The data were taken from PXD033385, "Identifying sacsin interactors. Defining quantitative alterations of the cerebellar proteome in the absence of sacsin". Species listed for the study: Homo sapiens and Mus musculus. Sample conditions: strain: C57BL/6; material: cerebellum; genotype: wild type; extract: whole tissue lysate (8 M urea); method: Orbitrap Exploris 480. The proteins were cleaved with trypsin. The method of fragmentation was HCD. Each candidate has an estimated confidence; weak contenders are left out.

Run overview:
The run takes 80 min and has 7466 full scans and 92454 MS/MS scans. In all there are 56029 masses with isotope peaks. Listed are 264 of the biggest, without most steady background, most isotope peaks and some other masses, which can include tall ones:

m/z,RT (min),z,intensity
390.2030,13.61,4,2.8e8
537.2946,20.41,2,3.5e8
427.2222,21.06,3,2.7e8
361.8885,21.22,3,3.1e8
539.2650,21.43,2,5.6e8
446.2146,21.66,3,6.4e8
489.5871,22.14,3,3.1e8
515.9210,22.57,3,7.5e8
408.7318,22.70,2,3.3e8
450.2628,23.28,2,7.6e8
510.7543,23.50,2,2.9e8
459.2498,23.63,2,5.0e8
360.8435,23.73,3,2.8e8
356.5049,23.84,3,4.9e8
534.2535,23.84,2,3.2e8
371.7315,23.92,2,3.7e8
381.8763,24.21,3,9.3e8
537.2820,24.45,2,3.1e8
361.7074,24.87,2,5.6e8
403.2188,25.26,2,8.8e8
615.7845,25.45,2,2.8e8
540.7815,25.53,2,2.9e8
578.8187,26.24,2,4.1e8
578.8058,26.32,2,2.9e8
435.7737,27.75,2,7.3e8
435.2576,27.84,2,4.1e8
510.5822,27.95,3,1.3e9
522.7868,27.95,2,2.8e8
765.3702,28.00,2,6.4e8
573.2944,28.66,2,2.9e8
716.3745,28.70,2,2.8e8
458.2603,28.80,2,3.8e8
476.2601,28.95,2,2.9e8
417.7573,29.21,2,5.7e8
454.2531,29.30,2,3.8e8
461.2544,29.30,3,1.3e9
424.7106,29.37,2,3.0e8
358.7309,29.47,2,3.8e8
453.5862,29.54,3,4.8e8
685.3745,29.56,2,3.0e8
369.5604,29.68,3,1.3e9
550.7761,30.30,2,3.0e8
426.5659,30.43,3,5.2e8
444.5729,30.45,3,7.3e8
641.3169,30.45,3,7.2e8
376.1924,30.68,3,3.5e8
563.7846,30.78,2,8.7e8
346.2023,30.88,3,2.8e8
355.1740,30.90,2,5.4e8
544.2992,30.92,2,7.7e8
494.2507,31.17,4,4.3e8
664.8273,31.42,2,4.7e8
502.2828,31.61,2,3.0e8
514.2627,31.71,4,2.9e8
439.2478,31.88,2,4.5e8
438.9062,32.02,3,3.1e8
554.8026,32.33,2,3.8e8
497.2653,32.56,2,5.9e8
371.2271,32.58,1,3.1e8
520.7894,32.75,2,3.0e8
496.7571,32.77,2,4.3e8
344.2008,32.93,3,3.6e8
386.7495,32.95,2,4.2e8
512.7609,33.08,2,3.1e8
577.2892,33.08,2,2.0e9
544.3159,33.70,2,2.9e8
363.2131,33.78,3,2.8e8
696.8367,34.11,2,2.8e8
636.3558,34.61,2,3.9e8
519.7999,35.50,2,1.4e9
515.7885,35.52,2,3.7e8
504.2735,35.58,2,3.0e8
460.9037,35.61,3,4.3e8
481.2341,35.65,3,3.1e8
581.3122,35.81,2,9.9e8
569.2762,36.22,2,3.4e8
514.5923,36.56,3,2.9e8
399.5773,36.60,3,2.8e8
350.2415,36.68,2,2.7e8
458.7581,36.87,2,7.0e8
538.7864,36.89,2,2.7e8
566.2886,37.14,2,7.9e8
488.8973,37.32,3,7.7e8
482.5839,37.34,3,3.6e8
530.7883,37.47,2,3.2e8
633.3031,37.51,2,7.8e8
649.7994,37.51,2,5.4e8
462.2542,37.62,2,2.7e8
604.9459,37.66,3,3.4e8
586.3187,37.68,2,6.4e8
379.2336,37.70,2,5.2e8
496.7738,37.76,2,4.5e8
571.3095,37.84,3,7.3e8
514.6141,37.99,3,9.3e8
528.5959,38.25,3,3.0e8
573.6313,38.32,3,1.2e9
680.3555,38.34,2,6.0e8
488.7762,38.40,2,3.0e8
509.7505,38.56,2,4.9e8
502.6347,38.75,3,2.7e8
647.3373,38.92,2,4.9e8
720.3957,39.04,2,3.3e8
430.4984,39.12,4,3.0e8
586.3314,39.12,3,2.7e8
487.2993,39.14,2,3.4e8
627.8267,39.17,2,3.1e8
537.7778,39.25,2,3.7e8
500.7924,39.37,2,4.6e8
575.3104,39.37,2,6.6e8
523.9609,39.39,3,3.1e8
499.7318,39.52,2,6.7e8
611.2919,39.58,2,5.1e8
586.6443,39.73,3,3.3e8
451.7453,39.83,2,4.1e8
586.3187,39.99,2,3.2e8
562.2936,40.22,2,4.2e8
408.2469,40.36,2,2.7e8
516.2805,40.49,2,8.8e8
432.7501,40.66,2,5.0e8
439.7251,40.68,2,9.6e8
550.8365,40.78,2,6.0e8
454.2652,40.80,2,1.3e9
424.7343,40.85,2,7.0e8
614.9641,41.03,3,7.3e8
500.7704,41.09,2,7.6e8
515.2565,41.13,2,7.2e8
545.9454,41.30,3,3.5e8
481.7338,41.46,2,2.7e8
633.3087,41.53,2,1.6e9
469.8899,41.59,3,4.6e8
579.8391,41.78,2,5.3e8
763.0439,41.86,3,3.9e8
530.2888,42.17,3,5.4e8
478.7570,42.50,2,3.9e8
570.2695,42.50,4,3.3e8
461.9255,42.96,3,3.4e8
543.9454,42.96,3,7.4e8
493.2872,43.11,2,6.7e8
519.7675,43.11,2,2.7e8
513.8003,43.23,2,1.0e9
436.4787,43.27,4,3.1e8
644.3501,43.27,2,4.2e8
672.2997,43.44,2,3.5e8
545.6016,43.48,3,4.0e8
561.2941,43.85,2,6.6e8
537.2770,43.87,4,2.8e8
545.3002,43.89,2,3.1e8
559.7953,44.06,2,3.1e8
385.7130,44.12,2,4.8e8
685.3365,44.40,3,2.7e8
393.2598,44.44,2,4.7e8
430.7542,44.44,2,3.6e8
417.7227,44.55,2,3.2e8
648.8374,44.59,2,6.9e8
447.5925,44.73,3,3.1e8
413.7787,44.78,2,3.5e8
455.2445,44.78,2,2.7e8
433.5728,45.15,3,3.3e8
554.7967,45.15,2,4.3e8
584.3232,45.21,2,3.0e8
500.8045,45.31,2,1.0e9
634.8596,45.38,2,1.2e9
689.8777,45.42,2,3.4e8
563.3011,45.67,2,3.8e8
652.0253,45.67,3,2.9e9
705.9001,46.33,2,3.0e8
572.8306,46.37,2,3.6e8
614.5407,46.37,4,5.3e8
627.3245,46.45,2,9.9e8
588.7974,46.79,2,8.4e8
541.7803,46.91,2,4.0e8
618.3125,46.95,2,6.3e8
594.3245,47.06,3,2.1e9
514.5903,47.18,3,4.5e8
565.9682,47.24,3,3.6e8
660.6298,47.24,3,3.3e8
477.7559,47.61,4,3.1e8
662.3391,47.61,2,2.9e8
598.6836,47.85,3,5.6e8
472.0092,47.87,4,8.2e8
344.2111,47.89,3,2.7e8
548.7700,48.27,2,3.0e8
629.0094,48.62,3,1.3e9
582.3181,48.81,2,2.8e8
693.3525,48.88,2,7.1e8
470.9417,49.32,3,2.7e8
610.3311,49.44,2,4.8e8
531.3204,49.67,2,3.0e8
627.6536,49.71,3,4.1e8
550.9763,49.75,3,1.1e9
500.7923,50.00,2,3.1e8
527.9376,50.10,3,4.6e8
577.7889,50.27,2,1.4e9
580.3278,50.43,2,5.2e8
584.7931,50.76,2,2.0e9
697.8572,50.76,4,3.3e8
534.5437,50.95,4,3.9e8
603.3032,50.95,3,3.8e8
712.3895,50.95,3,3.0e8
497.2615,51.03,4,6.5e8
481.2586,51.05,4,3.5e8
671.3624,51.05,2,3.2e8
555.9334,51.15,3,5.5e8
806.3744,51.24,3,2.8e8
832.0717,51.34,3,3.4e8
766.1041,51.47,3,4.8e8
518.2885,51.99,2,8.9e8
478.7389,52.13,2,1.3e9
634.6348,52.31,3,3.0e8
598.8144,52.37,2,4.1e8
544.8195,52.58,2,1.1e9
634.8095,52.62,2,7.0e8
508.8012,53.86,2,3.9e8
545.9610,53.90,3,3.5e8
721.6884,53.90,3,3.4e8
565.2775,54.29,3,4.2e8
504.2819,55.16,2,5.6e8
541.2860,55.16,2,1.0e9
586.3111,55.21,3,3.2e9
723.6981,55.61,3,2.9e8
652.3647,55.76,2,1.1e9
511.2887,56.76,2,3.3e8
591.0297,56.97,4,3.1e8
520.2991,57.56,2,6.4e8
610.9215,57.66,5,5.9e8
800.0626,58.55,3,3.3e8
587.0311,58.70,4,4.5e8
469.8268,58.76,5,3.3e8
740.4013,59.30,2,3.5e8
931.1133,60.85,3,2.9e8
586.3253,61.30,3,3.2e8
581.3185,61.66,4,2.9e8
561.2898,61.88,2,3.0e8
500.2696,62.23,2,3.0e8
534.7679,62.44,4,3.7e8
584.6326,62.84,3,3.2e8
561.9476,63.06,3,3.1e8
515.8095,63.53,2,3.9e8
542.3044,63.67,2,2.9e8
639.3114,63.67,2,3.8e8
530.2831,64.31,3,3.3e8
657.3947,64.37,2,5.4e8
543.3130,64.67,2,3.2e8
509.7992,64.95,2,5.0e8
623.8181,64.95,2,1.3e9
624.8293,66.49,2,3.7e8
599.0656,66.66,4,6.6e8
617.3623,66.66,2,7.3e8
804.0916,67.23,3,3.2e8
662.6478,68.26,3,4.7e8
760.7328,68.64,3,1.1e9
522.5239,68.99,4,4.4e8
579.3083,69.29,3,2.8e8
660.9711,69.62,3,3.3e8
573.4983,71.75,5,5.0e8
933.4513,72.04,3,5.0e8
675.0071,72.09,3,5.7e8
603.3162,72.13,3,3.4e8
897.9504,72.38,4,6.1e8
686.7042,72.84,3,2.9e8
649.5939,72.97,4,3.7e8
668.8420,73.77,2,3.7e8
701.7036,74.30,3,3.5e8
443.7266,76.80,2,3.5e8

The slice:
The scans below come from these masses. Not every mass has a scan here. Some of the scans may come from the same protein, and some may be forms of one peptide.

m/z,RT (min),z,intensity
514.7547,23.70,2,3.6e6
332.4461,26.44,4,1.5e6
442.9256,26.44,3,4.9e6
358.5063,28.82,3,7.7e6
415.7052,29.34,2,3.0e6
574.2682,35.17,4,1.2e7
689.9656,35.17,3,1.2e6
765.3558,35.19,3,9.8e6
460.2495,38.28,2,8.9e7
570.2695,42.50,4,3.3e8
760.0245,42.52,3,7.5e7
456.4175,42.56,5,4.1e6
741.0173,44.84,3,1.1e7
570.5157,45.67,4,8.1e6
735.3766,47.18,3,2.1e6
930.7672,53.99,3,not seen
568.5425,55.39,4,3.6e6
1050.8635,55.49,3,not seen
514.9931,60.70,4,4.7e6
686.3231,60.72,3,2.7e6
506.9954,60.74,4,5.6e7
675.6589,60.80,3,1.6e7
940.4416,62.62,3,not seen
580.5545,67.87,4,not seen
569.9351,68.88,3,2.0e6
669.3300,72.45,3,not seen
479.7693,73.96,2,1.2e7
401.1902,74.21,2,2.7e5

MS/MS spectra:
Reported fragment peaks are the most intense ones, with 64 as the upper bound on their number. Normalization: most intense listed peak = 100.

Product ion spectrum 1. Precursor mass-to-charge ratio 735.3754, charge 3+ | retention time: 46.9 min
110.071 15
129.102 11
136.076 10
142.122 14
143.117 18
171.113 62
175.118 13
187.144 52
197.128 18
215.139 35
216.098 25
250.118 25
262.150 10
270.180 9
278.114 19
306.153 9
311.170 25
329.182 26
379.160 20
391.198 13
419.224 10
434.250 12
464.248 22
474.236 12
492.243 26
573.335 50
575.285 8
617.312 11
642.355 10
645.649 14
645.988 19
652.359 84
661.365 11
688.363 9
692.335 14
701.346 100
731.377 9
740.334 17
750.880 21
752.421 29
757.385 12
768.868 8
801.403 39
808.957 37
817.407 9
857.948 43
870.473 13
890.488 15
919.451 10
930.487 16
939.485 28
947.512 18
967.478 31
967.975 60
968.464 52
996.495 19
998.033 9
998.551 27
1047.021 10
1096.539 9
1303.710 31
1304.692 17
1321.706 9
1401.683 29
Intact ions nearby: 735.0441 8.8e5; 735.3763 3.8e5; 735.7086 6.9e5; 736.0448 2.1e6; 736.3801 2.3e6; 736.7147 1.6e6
Assigned peaks:
817.41,y7
1401.68,y12
701.35,y12++
801.40,y14++
857.95,y15++
129.10,y1-H2O
692.34,y12-H2O++
Proposed peptide: SIGETISLQVEVESRNSPEK via the M+2 peak
Confidence in the match: 0.55
Source protein: Protein EFR3 homolog B (Efr3b, Q6ZQ18), if the peptide is right

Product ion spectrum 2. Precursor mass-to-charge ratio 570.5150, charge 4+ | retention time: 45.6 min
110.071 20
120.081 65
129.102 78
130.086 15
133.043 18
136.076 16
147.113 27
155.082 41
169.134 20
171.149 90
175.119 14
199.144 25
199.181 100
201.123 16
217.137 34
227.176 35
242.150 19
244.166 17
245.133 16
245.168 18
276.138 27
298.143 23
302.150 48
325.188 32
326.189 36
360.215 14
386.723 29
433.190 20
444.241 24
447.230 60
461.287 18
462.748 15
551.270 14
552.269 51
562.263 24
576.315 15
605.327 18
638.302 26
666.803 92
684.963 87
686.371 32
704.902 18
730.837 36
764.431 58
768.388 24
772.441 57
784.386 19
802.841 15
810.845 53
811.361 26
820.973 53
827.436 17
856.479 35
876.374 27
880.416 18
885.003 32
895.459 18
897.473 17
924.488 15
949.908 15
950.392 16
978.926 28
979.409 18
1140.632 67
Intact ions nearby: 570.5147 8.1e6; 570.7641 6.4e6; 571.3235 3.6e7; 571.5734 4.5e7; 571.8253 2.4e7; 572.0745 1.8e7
Assigned peaks:
175.12,y1
447.23,y5
562.26,y6
552.27,y10++
638.30,y12++
666.80,y13++
730.84,y14++
810.85,y15++
876.37,y16++
949.91,y17++
684.96,y19+++
227.18,b2
199.18,a2
302.15,internal-PGF
433.19,internal-PGFM
110.07,imm(H)
120.08,imm(F)
133.04,imm(C(cam))
Proposed peptide: IIPGFMC[+57.0215]QGGDFTRHN[+0.9840]GTGGR
Confidence in the match: 0.98
Source protein: Peptidyl-prolyl cis-trans isomerase A (Ppia, P17742)

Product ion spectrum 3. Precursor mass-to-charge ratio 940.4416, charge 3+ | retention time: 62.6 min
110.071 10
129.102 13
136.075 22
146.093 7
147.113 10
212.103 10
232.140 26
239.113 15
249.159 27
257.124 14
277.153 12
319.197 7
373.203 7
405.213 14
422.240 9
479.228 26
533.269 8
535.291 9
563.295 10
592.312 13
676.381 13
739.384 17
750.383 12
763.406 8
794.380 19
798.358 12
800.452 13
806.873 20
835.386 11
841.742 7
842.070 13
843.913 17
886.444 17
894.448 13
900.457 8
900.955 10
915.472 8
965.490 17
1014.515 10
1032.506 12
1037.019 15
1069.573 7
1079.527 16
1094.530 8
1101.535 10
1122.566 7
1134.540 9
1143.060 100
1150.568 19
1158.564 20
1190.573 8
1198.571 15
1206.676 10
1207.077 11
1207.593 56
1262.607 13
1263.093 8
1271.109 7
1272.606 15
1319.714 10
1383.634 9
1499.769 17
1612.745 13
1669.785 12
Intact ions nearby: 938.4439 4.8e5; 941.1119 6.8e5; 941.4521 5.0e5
Assigned peaks:
147.11,y1
319.20,y3
479.23,y4
592.31,y5
739.38,y6
886.44,y7
1014.52,y8
1101.54,y9
1158.56,y10
1272.61,y11
1612.75,y14
806.87,y14++
1669.79,y15
835.39,y15++
1262.61,y24++
842.07,y24+++
239.11,b2
563.30,b6
676.38,b7
763.41,b8
894.45,b9
965.49,b10
1079.53,b11
1150.57,b12
1207.59,b13
129.10,y1-H2O
1383.63,y12-H2O
798.36,y14-NH3++
373.20,b8-H2O++
1190.57,b13-NH3
1122.57,a12
212.10,internal-PN
257.12,internal-ANA
110.07,imm(H)
Proposed peptide: HTGPGILSMANAGPNT[+27.9949]NGSQFFIC[+57.0215]TAK
Confidence in the match: 0.85
Source protein: Peptidyl-prolyl cis-trans isomerase A (Ppia, P17742)

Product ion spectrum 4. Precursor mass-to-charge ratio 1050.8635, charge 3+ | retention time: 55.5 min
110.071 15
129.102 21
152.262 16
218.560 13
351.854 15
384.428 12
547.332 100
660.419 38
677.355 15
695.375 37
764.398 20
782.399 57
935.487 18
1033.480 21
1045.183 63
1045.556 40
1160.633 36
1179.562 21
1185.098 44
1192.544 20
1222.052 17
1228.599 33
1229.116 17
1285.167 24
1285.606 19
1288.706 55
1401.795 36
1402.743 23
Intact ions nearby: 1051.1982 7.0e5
Assigned peaks:
547.33,y4
660.42,y5
1160.63,y10
1288.71,y11
1401.80,y12
1185.10,y21++
1228.60,y22++
1285.17,y23++
695.38,b7
782.40,b8
1179.56,b12
129.10,y1-H2O
677.36,b7-H2O
764.40,b8-H2O
1033.48,b11-NH3
1045.18,precursor-NH3+++
Proposed peptide: PGPTQTLSPNGENNNDIIQDNGTIIPFRK
Confidence in the match: 0.90
Source protein: Microtubule-associated protein RP/EB family member 2 (Mapre2, Q8R001)

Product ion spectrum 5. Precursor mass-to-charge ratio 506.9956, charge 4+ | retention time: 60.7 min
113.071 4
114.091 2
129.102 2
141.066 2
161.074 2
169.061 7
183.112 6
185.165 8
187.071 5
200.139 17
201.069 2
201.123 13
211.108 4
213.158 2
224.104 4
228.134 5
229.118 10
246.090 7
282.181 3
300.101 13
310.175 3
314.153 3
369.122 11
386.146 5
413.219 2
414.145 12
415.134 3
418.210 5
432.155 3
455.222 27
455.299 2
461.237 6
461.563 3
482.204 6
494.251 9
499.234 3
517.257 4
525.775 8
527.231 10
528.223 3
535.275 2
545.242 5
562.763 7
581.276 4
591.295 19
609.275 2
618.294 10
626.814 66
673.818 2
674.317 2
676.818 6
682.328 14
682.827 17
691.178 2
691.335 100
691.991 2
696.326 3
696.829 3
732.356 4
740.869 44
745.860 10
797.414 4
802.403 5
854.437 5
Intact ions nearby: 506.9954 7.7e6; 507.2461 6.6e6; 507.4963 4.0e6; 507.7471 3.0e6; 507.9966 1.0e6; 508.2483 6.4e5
Assigned peaks:
525.78,y9++
591.30,y10++
626.81,y11++
418.21,y11+++
691.34,y12++
740.87,y13++
494.25,y13+++
797.41,y14++
854.44,y15++
187.07,b2
432.16,b4
545.24,b5
129.10,y1-H2O
517.26,y9-NH3++
618.29,y11-NH3++
682.33,y12-H2O++
682.83,y12-NH3++
732.36,y13-NH3++
169.06,b2-H2O
300.10,b3-H2O
414.15,b4-H2O
415.13,b4-NH3
527.23,b5-H2O
185.17,internal-IV-CO
200.14,internal-NI-CO
201.12,internal-VE-CO
211.11,internal-VE-H2O
213.16,internal-IV
228.13,internal-NI
229.12,internal-VE
246.09,internal-MN
Proposed peptide: EGMNIVEAMERFGSRNGK
Confidence in the match: 0.90
Source protein: Peptidyl-prolyl cis-trans isomerase A (Ppia, P17742)

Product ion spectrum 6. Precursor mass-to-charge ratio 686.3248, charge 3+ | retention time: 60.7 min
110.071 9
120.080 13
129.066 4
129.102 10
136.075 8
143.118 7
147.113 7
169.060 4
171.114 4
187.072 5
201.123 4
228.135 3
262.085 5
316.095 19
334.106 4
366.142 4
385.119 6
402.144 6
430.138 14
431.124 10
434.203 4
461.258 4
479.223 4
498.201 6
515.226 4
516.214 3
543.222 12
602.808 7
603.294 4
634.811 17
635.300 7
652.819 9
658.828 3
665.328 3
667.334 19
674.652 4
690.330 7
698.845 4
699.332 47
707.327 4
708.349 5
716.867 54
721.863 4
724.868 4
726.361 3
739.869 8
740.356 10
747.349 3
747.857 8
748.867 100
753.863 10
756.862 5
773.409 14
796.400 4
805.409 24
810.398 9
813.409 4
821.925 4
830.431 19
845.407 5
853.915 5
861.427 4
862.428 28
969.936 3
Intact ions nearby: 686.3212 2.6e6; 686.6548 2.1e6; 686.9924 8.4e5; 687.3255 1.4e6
Assigned peaks:
147.11,y1
461.26,y8++
634.81,y11++
699.33,y12++
748.87,y13++
805.41,y14++
862.43,y15++
187.07,b2
334.11,b3
129.10,y1-H2O
602.81,y11-CH4SO++
667.33,y12-CH4SO++
690.33,y12-H2O++
716.87,y13-CH4SO++
739.87,y13-H2O++
740.36,y13-NH3++
773.41,y14-CH4SO++
796.40,y14-H2O++
830.43,y15-CH4SO++
853.92,y15-NH3++
169.06,b2-H2O
316.10,b3-H2O
430.14,b4-H2O
431.12,b4-NH3
543.22,b5-H2O
228.14,internal-NI
262.09,internal-M[+15.9949]N
120.08,imm(F)
Proposed peptide: EGM[+15.9949]NIVEAM[+15.9949]ERFGSRNGK
Confidence in the match: 0.90
Source protein: Peptidyl-prolyl cis-trans isomerase A (Ppia, P17742)

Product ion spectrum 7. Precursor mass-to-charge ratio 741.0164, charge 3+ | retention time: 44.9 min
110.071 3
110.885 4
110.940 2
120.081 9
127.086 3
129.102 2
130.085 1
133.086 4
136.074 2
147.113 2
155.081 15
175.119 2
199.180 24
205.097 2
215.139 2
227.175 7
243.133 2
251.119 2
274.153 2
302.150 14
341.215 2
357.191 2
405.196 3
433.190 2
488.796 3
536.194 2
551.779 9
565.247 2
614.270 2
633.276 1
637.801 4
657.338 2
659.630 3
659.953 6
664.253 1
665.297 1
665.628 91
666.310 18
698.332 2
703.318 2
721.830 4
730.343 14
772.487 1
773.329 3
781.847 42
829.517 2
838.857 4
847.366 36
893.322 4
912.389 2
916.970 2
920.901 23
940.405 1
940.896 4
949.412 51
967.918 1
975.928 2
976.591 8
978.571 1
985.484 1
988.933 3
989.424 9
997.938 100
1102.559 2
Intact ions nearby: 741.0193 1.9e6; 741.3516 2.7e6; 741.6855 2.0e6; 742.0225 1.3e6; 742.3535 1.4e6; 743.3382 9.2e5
Compared with scan 2, the neutral mass is about 58.00 Da lighter. The peaks in common include scan 2's b2 and y1. Moved by the same mass, divided by the ion's charge: scan 2's y13++ to 637.80 (y12++ here), y15++ to 781.85, y16++ to 847.37, y17++ to 920.90, y19+++ to 665.63.
Assigned peaks:
175.12,y1
698.33,y7
1102.56,y10
551.78,y10++
637.80,y12++
666.31,y13++
730.34,y14++
781.85,y15++
847.37,y16++
920.90,y17++
949.41,y18++
633.28,y18+++
997.94,y19++
665.63,y19+++
703.32,y20+++
227.18,b2
721.83,y14-NH3++
773.33,y15-NH3++
838.86,y16-NH3++
912.39,y17-NH3++
940.41,y18-H2O++
940.90,y18-NH3++
988.93,y19-H2O++
989.42,y19-NH3++
199.18,a2
127.09,internal-PG-CO
155.08,internal-PG
205.10,internal-GF
302.15,internal-PGF
433.19,internal-PGFM
664.25,internal-PGFMCQ
110.07,imm(H)
120.08,imm(F)
Proposed peptide: IIPGFMCQGGDFTRHNGTGGR
Confidence in the match: 0.99
Source protein: Peptidyl-prolyl cis-trans isomerase A (Ppia, P17742)

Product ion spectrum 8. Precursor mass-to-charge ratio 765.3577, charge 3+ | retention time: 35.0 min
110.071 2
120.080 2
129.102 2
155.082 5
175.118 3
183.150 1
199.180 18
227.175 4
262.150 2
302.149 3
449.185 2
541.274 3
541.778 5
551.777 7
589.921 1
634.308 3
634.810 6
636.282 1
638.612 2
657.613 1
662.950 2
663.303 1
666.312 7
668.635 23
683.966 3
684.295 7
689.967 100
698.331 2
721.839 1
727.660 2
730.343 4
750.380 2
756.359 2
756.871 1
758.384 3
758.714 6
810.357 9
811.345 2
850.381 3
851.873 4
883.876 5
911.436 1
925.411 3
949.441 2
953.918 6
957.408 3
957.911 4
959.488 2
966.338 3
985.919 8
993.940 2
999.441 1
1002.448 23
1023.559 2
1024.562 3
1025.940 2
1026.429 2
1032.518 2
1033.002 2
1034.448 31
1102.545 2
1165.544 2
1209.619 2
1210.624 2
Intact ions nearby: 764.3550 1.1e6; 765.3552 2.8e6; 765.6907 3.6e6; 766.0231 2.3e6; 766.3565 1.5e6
Relative to scan 7, this peptide measures about 73.02 Da heavier. The peaks in common include that scan's b2, y1, y7, y10, y10++, y13++ and y14++. Moved by the same mass, divided by the ion's charge: that scan's y16++ to 883.88, y17++ to 957.41, y18++ to 985.92, y18+++ to 657.61, y19++ to 1034.45.
Assigned peaks:
175.12,y1
698.33,y7
1102.55,y10
551.78,y10++
666.31,y13++
730.34,y14++
810.36,y15++
883.88,y16++
957.41,y17++
985.92,y18++
657.61,y18+++
1034.45,y19++
689.97,y19+++
727.66,y20+++
227.18,b2
851.87,y16-CH4SO++
925.41,y17-CH4SO++
953.92,y18-CH4SO++
1025.94,y19-NH3++
1002.45,b9-H2O
199.18,a2
302.15,internal-PGF
449.19,internal-PGFM[+15.9949]
110.07,imm(H)
120.08,imm(F)
957.91,y17++ isotope
Proposed peptide: IIPGFM[+15.9949]C[+57.0215]QGGDFTRHNGTGGR
Confidence in the match: 0.99
Source protein: Peptidyl-prolyl cis-trans isomerase A (Ppia, P17742)

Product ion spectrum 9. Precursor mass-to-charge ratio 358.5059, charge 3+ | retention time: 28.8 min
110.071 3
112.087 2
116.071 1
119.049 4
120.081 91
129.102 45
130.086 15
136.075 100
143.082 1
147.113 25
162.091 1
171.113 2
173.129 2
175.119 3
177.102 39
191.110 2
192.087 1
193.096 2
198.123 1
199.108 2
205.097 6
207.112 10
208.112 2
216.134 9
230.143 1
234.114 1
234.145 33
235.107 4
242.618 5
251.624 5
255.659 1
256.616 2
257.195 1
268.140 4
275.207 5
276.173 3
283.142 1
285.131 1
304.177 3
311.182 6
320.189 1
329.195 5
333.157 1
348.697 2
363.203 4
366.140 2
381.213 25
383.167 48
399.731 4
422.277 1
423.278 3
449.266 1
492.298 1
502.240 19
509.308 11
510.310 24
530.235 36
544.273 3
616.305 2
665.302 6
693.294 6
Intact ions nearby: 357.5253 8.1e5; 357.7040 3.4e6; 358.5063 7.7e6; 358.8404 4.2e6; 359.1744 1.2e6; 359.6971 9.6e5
Assigned peaks:
147.11,y1
234.15,y2
381.21,y3
191.11,y3++
544.27,y4
268.14,b2
383.17,b3
192.09,b3++
530.24,b4
693.29,b5
129.10,y1-H2O
130.09,y1-NH3
216.13,y2-H2O
363.20,y3-H2O
366.14,b3-NH3
256.62,b4-H2O++
502.24,a4
665.30,a5
207.11,internal-FS-CO
235.11,internal-FS
112.09,imm(R-NH3)
120.08,imm(F)
136.08,imm(Y)
Proposed peptide: [-18.0106]-ERDFYFSK
Confidence in the match: 0.50
Source protein: Microtubule-associated protein RP/EB family member 3 (Mapre3, Q6PER3), if the peptide is right

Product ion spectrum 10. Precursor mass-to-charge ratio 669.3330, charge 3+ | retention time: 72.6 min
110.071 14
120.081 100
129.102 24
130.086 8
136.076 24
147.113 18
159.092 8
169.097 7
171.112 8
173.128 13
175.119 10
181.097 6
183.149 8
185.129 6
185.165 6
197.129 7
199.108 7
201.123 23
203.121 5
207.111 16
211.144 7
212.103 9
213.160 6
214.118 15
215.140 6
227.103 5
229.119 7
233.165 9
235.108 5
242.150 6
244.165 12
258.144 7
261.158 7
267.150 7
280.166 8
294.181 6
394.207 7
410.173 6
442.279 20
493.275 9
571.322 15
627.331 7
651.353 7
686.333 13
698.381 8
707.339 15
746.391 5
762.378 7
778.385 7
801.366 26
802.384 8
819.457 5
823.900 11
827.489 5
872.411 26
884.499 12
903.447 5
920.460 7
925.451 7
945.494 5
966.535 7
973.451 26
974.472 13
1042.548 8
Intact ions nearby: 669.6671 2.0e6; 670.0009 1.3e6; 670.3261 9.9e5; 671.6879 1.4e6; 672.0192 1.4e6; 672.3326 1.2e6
Assigned peaks:
175.12,y1
442.28,y4
571.32,y5
801.37,y7
872.41,y8
973.45,y9
214.12,b2
920.46,b8
394.21,b4-H2O
493.28,b5-H2O
410.17,internal-FFD
707.34,internal-PTVFFD
120.08,imm(F)
Proposed peptide: VNPTVFFDITADDEPLGR
Confidence in the match: 0.90
Source protein: Peptidyl-prolyl cis-trans isomerase A (Ppia, P17742)

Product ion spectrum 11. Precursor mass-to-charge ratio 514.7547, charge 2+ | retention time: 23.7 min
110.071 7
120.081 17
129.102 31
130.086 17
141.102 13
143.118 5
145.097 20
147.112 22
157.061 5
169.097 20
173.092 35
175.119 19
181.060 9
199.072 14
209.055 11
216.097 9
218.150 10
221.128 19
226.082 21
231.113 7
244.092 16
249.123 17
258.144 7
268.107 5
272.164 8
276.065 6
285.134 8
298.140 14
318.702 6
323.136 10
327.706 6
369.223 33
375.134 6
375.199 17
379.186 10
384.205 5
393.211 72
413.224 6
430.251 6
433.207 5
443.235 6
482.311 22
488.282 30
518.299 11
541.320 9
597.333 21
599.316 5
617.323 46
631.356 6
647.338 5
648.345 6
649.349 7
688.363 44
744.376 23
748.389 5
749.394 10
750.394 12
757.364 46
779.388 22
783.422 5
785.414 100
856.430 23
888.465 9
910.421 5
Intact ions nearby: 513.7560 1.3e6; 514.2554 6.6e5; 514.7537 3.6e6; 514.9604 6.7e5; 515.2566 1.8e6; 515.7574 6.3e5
Assigned peaks:
175.12,y1
375.20,y3
488.28,y4
617.32,y5
688.36,y6
785.41,y7
393.21,y7++
244.09,b2
599.32,y5-H2O
384.21,y7-H2O++
226.08,b2-H2O
323.14,b3-H2O
216.10,a2
298.14,internal-PAE
Proposed peptide: ENPAELAER
Confidence in the match: 0.99
Source protein: Protein EFR3 homolog B (Efr3b, Q6ZQ18)
Probably mixed in: TAVC[+57.0215]DIPPR, charge 2, m/z 514.76; its peaks: b2 173.09, y3 369.22, y4 482.31, y5 597.33, y6 757.36, y7 856.43

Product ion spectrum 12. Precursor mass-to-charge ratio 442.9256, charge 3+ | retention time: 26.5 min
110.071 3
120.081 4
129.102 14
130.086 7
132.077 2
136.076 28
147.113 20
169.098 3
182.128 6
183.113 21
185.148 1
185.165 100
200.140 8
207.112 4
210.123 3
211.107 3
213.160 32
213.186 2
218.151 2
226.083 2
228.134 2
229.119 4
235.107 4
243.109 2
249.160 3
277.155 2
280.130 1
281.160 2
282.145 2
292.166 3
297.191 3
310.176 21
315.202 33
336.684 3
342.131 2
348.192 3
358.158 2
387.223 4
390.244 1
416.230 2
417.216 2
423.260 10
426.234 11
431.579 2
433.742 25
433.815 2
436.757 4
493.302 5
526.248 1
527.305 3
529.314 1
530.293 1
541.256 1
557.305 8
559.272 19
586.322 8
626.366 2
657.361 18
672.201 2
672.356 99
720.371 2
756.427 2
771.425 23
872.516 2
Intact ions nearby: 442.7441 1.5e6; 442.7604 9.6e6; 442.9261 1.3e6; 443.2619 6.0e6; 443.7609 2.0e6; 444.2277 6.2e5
Assigned peaks:
147.11,y1
390.24,y3
527.31,y4
626.37,y5
387.22,y6++
872.52,y7
436.76,y7++
493.30,y8++
243.11,b2
129.10,y1-H2O
130.09,y1-NH3
756.43,y6-NH3
226.08,b2-NH3
110.07,imm(H)
120.08,imm(F)
Proposed peptide: NQVLVFVHSRK
Confidence in the match: 0.90
Source protein: U5 small nuclear ribonucleoprotein 200 kDa helicase (Snrnp200, Q6P4T2)
Probably mixed in: LVIDEPAK, charge 2, m/z 442.76; its peaks: b2 213.16, y2 218.15, y3 315.20, y5 559.27, y6 672.36, y7 771.43

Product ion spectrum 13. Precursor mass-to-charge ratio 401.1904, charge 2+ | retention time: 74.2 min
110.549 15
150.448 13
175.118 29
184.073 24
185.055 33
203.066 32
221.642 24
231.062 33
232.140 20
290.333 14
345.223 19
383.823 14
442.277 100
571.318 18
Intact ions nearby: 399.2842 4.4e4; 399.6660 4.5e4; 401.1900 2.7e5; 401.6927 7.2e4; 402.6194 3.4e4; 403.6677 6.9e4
Against scan 10, this peptide measures about 1204.61 Da lighter. Recurring here: that scan's y1, y4 and y5.
Assigned peaks:
175.12,y1
232.14,y2
345.22,y3
442.28,y4
221.64,y4++
571.32,y5
231.06,b2
203.07,a2
Proposed peptide: DDEPLGR
Confidence in the match: 0.99
Source protein: Peptidyl-prolyl cis-trans isomerase A (Ppia, P17742)

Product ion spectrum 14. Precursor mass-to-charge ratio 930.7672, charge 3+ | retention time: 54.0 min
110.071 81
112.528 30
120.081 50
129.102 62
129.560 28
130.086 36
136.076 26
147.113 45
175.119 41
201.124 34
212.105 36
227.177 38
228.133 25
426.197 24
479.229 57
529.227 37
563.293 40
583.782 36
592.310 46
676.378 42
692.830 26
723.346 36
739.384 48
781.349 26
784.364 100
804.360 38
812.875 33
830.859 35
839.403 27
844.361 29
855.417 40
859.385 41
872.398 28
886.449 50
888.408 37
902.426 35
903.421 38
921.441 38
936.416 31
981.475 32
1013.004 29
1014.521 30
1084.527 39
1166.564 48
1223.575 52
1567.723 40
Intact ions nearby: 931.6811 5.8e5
Assigned peaks:
147.11,y1
479.23,y4
592.31,y5
739.38,y6
886.45,y7
1014.52,y8
1567.72,y14
784.36,y14++
812.88,y15++
563.29,b6
676.38,b7
981.48,b10
1166.56,b12
583.78,b12++
1223.58,b13
129.10,y1-H2O
130.09,y1-NH3
201.12,y2-NH3
1084.53,y9-NH3
804.36,y15-NH3++
212.11,internal-GPG
227.18,internal-IL
110.07,imm(H)
120.08,imm(F)
Proposed peptide: HTGPGILSM[+15.9949]ANAGPN[-17.0265]TNGSQFFIC[+57.0215]TAK
Confidence in the match: 0.15
Runners-up: HTGPGILSM[+15.9949]ANAGPNTN[-17.0265]GSQFFIC[+57.0215]TAK, 0.15
The site of the modification is ambiguous.
Source protein: Peptidyl-prolyl cis-trans isomerase A (Ppia, P17742), if the peptide is right

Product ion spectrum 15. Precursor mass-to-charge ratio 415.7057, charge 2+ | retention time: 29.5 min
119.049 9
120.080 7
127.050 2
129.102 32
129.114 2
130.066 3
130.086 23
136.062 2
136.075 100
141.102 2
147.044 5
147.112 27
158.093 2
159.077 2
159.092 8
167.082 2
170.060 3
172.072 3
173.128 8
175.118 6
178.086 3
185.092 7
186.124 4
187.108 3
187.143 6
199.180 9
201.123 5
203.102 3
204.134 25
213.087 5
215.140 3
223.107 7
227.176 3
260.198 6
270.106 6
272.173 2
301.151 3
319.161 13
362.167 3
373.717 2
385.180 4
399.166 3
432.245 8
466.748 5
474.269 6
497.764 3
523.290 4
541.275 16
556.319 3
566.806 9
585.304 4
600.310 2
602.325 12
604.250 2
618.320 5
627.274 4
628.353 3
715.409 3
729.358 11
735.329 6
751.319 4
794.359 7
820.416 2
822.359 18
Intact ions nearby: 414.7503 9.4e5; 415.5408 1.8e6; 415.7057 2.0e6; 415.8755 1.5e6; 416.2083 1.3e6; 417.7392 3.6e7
Assigned peaks:
147.11,y1
204.13,y2
319.16,y3
432.25,y4
618.32,y5
213.09,b2
399.17,b3
627.27,b5
129.10,y1-H2O
130.09,y1-NH3
186.12,y2-H2O
187.11,y2-NH3
301.15,y3-H2O
600.31,y5-H2O
729.36,y6-H2O
185.09,a2
159.09,imm(W)
Proposed peptide: T[-18.0106]EWLDGK
Confidence in the match: 0.55
Runners-up: TE[-18.0106]WLDGK, 0.35
The site of the modification is ambiguous.
Source protein: Peptidyl-prolyl cis-trans isomerase A (Ppia, P17742) (or a close relative)

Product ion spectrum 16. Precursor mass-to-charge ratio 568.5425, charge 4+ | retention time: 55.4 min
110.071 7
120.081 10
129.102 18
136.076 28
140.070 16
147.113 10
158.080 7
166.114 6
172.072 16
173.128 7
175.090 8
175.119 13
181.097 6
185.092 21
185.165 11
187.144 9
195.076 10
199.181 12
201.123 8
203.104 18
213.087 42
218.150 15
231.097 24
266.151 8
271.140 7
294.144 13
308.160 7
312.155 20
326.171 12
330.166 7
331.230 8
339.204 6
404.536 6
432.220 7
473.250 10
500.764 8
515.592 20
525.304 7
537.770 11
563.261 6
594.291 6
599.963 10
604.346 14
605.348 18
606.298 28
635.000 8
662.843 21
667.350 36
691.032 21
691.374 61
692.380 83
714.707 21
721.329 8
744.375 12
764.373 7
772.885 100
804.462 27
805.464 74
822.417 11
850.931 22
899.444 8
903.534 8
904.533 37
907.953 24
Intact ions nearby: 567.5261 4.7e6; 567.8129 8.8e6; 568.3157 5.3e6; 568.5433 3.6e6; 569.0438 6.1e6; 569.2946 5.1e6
Assigned peaks:
175.12,y1
166.11,y2++
473.25,y8++
537.77,y9++
606.30,y10++
404.54,y10+++
662.84,y11++
744.38,y12++
772.89,y13++
515.59,y13+++
822.42,y14++
850.93,y15++
907.95,y16++
714.71,y19+++
231.10,b2
764.37,y13-NH3++
899.44,y16-NH3++
213.09,b2-H2O
326.17,b3-H2O
203.10,a2
271.14,internal-NGV
110.07,imm(H)
136.08,imm(Y)
Proposed peptide: ETLLNGVGYLHEGLSPMERR
Confidence in the match: 0.99
Source protein: U5 small nuclear ribonucleoprotein 200 kDa helicase (Snrnp200, Q6P4T2)

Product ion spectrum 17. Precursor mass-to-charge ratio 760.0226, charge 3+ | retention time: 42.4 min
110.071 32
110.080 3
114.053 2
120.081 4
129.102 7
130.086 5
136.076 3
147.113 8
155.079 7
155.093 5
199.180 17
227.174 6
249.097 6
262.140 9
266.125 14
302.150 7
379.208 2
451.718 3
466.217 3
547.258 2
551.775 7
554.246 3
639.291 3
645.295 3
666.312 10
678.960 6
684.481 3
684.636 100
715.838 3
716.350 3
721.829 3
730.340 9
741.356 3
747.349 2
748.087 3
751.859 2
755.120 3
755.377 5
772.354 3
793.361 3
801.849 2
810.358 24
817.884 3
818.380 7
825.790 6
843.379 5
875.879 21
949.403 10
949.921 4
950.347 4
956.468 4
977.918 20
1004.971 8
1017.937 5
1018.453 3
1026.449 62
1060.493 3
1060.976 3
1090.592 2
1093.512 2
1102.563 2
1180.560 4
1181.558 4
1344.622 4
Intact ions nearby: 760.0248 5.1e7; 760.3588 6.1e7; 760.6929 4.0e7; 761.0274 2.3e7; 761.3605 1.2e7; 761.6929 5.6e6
Compared with scan 7, the neutral mass is about 57.02 Da heavier. The peaks in common include scan 7's b2, y10, y10++, y13++ and y14++. Moved by the same mass, divided by the ion's charge: that scan's y15++ to 810.36, y16++ to 875.88, y17++ to 949.40, y18++ to 977.92, y19++ to 1026.45.
Assigned peaks:
1102.56,y10
551.78,y10++
666.31,y13++
730.34,y14++
810.36,y15++
875.88,y16++
949.40,y17++
977.92,y18++
1026.45,y19++
684.64,y19+++
227.17,b2
721.83,y14-NH3++
801.85,y15-NH3++
1017.94,y19-NH3++
199.18,a2
302.15,internal-PGF
110.07,imm(H)
120.08,imm(F)
Proposed peptide: IIPGFMC[+57.0215]QGGDFTRHNGTGGR
Confidence in the match: 0.90
Source protein: Peptidyl-prolyl cis-trans isomerase A (Ppia, P17742)

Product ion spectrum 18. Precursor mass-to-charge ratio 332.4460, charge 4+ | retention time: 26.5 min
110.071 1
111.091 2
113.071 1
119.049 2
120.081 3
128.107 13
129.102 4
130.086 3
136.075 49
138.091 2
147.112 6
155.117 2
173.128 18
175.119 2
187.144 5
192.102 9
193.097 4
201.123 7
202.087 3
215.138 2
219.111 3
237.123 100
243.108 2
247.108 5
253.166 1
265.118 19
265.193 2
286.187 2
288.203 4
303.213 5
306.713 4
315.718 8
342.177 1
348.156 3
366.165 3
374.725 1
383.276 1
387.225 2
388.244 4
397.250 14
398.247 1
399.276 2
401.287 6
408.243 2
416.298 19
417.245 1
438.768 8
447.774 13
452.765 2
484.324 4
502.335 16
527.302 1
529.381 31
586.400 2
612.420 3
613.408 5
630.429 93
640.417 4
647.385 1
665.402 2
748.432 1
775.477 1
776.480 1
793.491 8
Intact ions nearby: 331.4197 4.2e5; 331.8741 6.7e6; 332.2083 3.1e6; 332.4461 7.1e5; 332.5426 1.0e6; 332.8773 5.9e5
The same neutral mass as scan 12, in a different charge state and at about the same time. The peaks in common include that scan's b2, y1, y4 and y6++.
Assigned peaks:
147.11,y1
303.21,y2
527.30,y4
387.23,y6++
243.11,b2
342.18,b3
129.10,y1-H2O
130.09,y1-NH3
286.19,y2-NH3
110.07,imm(H)
120.08,imm(F)
Proposed peptide: NQVLVFVHSRK
Confidence in the match: 0.90
Source protein: U5 small nuclear ribonucleoprotein 200 kDa helicase (Snrnp200, Q6P4T2)
Probably mixed in: VTYTLLRK, charge 3, m/z 331.87; its peaks: b2 201.12, y3 416.30, y4 529.38, y5 630.43, y6 793.49

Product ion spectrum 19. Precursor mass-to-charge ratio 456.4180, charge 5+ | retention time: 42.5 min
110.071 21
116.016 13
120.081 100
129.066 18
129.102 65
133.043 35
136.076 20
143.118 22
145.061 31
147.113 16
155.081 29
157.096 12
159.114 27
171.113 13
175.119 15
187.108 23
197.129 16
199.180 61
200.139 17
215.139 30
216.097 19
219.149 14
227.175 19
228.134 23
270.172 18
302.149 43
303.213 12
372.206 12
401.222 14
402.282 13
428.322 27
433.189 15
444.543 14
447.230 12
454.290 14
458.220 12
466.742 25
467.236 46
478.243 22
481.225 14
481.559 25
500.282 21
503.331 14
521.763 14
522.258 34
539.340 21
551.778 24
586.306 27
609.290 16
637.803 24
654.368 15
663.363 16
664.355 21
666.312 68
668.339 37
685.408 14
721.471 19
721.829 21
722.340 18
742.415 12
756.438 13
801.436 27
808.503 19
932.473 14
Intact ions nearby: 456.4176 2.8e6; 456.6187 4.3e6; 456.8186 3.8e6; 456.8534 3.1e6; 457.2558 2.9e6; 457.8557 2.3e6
The same neutral mass as scan 17, in a different charge state and at about the same time. Shared peaks include that scan's b2, y10++ and y13++.
Assigned peaks:
175.12,y1
447.23,y5
478.24,y9++
551.78,y10++
609.29,y11++
637.80,y12++
666.31,y13++
444.54,y13+++
227.18,b2
721.83,y14-NH3++
199.18,a2
216.10,internal-GTG
302.15,internal-PGF
433.19,internal-PGFM
110.07,imm(H)
120.08,imm(F)
133.04,imm(C(cam))
Proposed peptide: IIPGFMC[+57.0215]QGGDFTRHNGTGGR
Confidence in the match: 0.90
Source protein: Peptidyl-prolyl cis-trans isomerase A (Ppia, P17742)

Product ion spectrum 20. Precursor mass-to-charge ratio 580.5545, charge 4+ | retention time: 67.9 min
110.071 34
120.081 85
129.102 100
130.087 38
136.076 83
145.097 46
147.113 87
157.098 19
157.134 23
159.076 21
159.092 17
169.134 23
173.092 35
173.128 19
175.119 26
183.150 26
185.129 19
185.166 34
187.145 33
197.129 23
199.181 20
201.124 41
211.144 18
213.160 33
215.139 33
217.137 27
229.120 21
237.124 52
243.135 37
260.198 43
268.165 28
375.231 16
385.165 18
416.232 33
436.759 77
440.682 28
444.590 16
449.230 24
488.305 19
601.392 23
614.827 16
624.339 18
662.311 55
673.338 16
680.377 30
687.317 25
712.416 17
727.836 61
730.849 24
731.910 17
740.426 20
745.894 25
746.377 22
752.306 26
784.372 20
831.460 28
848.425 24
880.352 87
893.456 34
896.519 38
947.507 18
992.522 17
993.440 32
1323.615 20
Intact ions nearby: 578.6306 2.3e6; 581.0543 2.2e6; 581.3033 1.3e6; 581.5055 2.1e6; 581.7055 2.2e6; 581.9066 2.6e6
Assigned peaks:
147.11,y1
260.20,y2
375.23,y3
488.31,y4
601.39,y5
752.31,b8
880.35,b9
440.68,b9++
993.44,b10
129.10,y1-H2O
130.09,y1-NH3
712.42,y6-NH3
110.07,imm(H)
Proposed peptide: NGGHEADAQILELNQQLLDLK
Confidence in the match: 0.90
Source protein: Microtubule-associated protein RP/EB family member 3 (Mapre3, Q6PER3)

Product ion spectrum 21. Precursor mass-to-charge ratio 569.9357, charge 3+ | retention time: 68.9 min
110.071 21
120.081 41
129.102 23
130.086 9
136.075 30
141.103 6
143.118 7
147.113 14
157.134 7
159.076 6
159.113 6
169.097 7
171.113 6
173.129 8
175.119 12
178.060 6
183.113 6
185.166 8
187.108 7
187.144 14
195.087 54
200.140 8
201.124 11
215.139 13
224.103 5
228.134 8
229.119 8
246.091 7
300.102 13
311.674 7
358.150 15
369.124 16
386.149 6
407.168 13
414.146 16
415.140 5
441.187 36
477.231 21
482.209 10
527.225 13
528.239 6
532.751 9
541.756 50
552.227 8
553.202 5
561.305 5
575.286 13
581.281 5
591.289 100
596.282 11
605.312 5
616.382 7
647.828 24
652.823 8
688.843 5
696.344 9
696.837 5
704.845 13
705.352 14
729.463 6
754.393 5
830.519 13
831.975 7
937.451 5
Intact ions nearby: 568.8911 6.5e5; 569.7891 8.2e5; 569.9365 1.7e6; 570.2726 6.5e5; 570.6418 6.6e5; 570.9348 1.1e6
Assigned peaks:
175.12,y1
311.67,y5++
477.23,y8++
541.76,y9++
591.29,y10++
647.83,y11++
704.85,y12++
300.10,b3
414.15,b4
527.23,b5
605.31,y5-NH3
532.75,y9-H2O++
696.34,y12-NH3++
386.15,a4
120.08,imm(F)
705.35,y12++ isotope
Proposed peptide: [-18.0106]-EGMNIVEAMERFGSR
Confidence in the match: 0.75
Source protein: Peptidyl-prolyl cis-trans isomerase A (Ppia, P17742), if the peptide is right

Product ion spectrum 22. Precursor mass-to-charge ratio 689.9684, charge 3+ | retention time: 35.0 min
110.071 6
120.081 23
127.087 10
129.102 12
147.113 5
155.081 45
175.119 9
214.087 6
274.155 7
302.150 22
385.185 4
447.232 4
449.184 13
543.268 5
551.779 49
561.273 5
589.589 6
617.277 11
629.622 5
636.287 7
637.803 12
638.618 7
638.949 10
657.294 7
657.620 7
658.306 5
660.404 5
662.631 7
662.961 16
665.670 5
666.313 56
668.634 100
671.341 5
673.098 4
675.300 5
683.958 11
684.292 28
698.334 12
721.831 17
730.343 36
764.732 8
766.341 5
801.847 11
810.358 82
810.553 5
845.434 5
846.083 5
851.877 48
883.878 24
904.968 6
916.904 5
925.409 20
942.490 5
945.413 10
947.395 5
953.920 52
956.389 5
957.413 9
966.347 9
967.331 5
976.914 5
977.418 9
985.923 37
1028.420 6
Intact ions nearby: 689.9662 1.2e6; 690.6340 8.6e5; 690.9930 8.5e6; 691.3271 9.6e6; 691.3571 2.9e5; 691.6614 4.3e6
Relative to scan 8, this peptide measures about 226.17 Da lighter. The two peak together, so the shorter may have broken off the longer in the ion source. The peaks in common include that scan's y10++, y13++, y14++, y15++, y16++, y17++, y18++ and y18+++.
Assigned peaks:
175.12,y1
447.23,y5
561.27,y6
698.33,y7
551.78,y10++
637.80,y12++
666.31,y13++
730.34,y14++
810.36,y15++
883.88,y16++
589.59,y16+++
957.41,y17++
985.92,y18++
657.62,y18+++
155.08,b2
302.15,b3
449.18,b4
966.35,b9
947.40,b18++
543.27,y6-H2O
721.83,y14-NH3++
801.85,y15-NH3++
851.88,y16-CH4SO++
925.41,y17-CH4SO++
953.92,y18-CH4SO++
976.91,y18-H2O++
977.42,y18-NH3++
385.19,b4-CH4SO
127.09,a2
274.16,a3
668.63,precursor-CH4SO+++
683.96,precursor-H2O+++
684.29,precursor-NH3+++
110.07,imm(H)
120.08,imm(F)
Proposed peptide: PGFM[+15.9949]C[+57.0215]QGGDFTRHNGTGGR
Confidence in the match: 0.99
Source protein: Peptidyl-prolyl cis-trans isomerase A (Ppia, P17742)

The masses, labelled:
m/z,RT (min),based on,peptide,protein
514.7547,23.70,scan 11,ENPAELAER,Efr3b
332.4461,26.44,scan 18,NQVLVFVHSRK,Snrnp200
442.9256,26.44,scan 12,NQVLVFVHSRK,Snrnp200
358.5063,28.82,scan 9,[-18.0106]-ERDFYFSK (only a guess),"Mapre3, if the peptide is right"
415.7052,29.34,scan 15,T[-18.0106]EWLDGK (site uncertain),Ppia (or a close relative)
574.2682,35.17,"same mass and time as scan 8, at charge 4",IIPGFM[+15.9949]C[+57.0215]QGGDFTRHNGTGGR,Ppia
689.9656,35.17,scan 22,PGFM[+15.9949]C[+57.0215]QGGDFTRHNGTGGR,Ppia
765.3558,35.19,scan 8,IIPGFM[+15.9949]C[+57.0215]QGGDFTRHNGTGGR,Ppia
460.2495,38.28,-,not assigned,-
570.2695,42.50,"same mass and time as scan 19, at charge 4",IIPGFMC[+57.0215]QGGDFTRHNGTGGR,Ppia
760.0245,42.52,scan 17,IIPGFMC[+57.0215]QGGDFTRHNGTGGR,Ppia
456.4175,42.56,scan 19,IIPGFMC[+57.0215]QGGDFTRHNGTGGR,Ppia
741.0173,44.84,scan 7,IIPGFMCQGGDFTRHNGTGGR,Ppia
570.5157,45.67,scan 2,IIPGFMC[+57.0215]QGGDFTRHN[+0.9840]GTGGR,Ppia
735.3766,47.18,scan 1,SIGETISLQVEVESRNSPEK via the M+2 peak (uncertain),"Efr3b, if the peptide is right"
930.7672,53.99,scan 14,HTGPGILSM[+15.9949]ANAGPN[-17.0265]TNGSQFFIC[+57.0215]TAK (only a guess),"Ppia, if the peptide is right"
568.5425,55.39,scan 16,ETLLNGVGYLHEGLSPMERR,Snrnp200
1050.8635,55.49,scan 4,PGPTQTLSPNGENNNDIIQDNGTIIPFRK,Mapre2
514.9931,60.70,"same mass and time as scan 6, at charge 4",EGM[+15.9949]NIVEAM[+15.9949]ERFGSRNGK,Ppia
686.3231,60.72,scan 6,EGM[+15.9949]NIVEAM[+15.9949]ERFGSRNGK,Ppia
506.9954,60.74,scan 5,EGMNIVEAMERFGSRNGK,Ppia
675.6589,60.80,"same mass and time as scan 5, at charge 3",EGMNIVEAMERFGSRNGK,Ppia
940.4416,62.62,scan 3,HTGPGILSMANAGPNT[+27.9949]NGSQFFIC[+57.0215]TAK,Ppia
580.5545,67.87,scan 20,NGGHEADAQILELNQQLLDLK,Mapre3
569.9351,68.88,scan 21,[-18.0106]-EGMNIVEAMERFGSR (uncertain),"Ppia, if the peptide is right"
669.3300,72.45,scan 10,VNPTVFFDITADDEPLGR,Ppia
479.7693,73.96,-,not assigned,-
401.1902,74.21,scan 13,DDEPLGR,Ppia

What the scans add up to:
- Scans 2, 3, 5, 6, 7, 8, 10, 13, 15, 17, 19 and 22: 7 peptides of Peptidyl-prolyl cis-trans isomerase A (Ppia, P17742). These scans cover residues 2-19, 56-76, 92-125 and 134-151 of its 164 residues. 1 of the peptides could also come from a close relative. Scans 14 and 21 may belong here too.
- Scans 12, 16 and 18: 2 peptides of U5 small nuclear ribonucleoprotein 200 kDa helicase (Snrnp200, Q6P4T2). These scans cover residues 719-729 and 1611-1630 of its 2136 residues.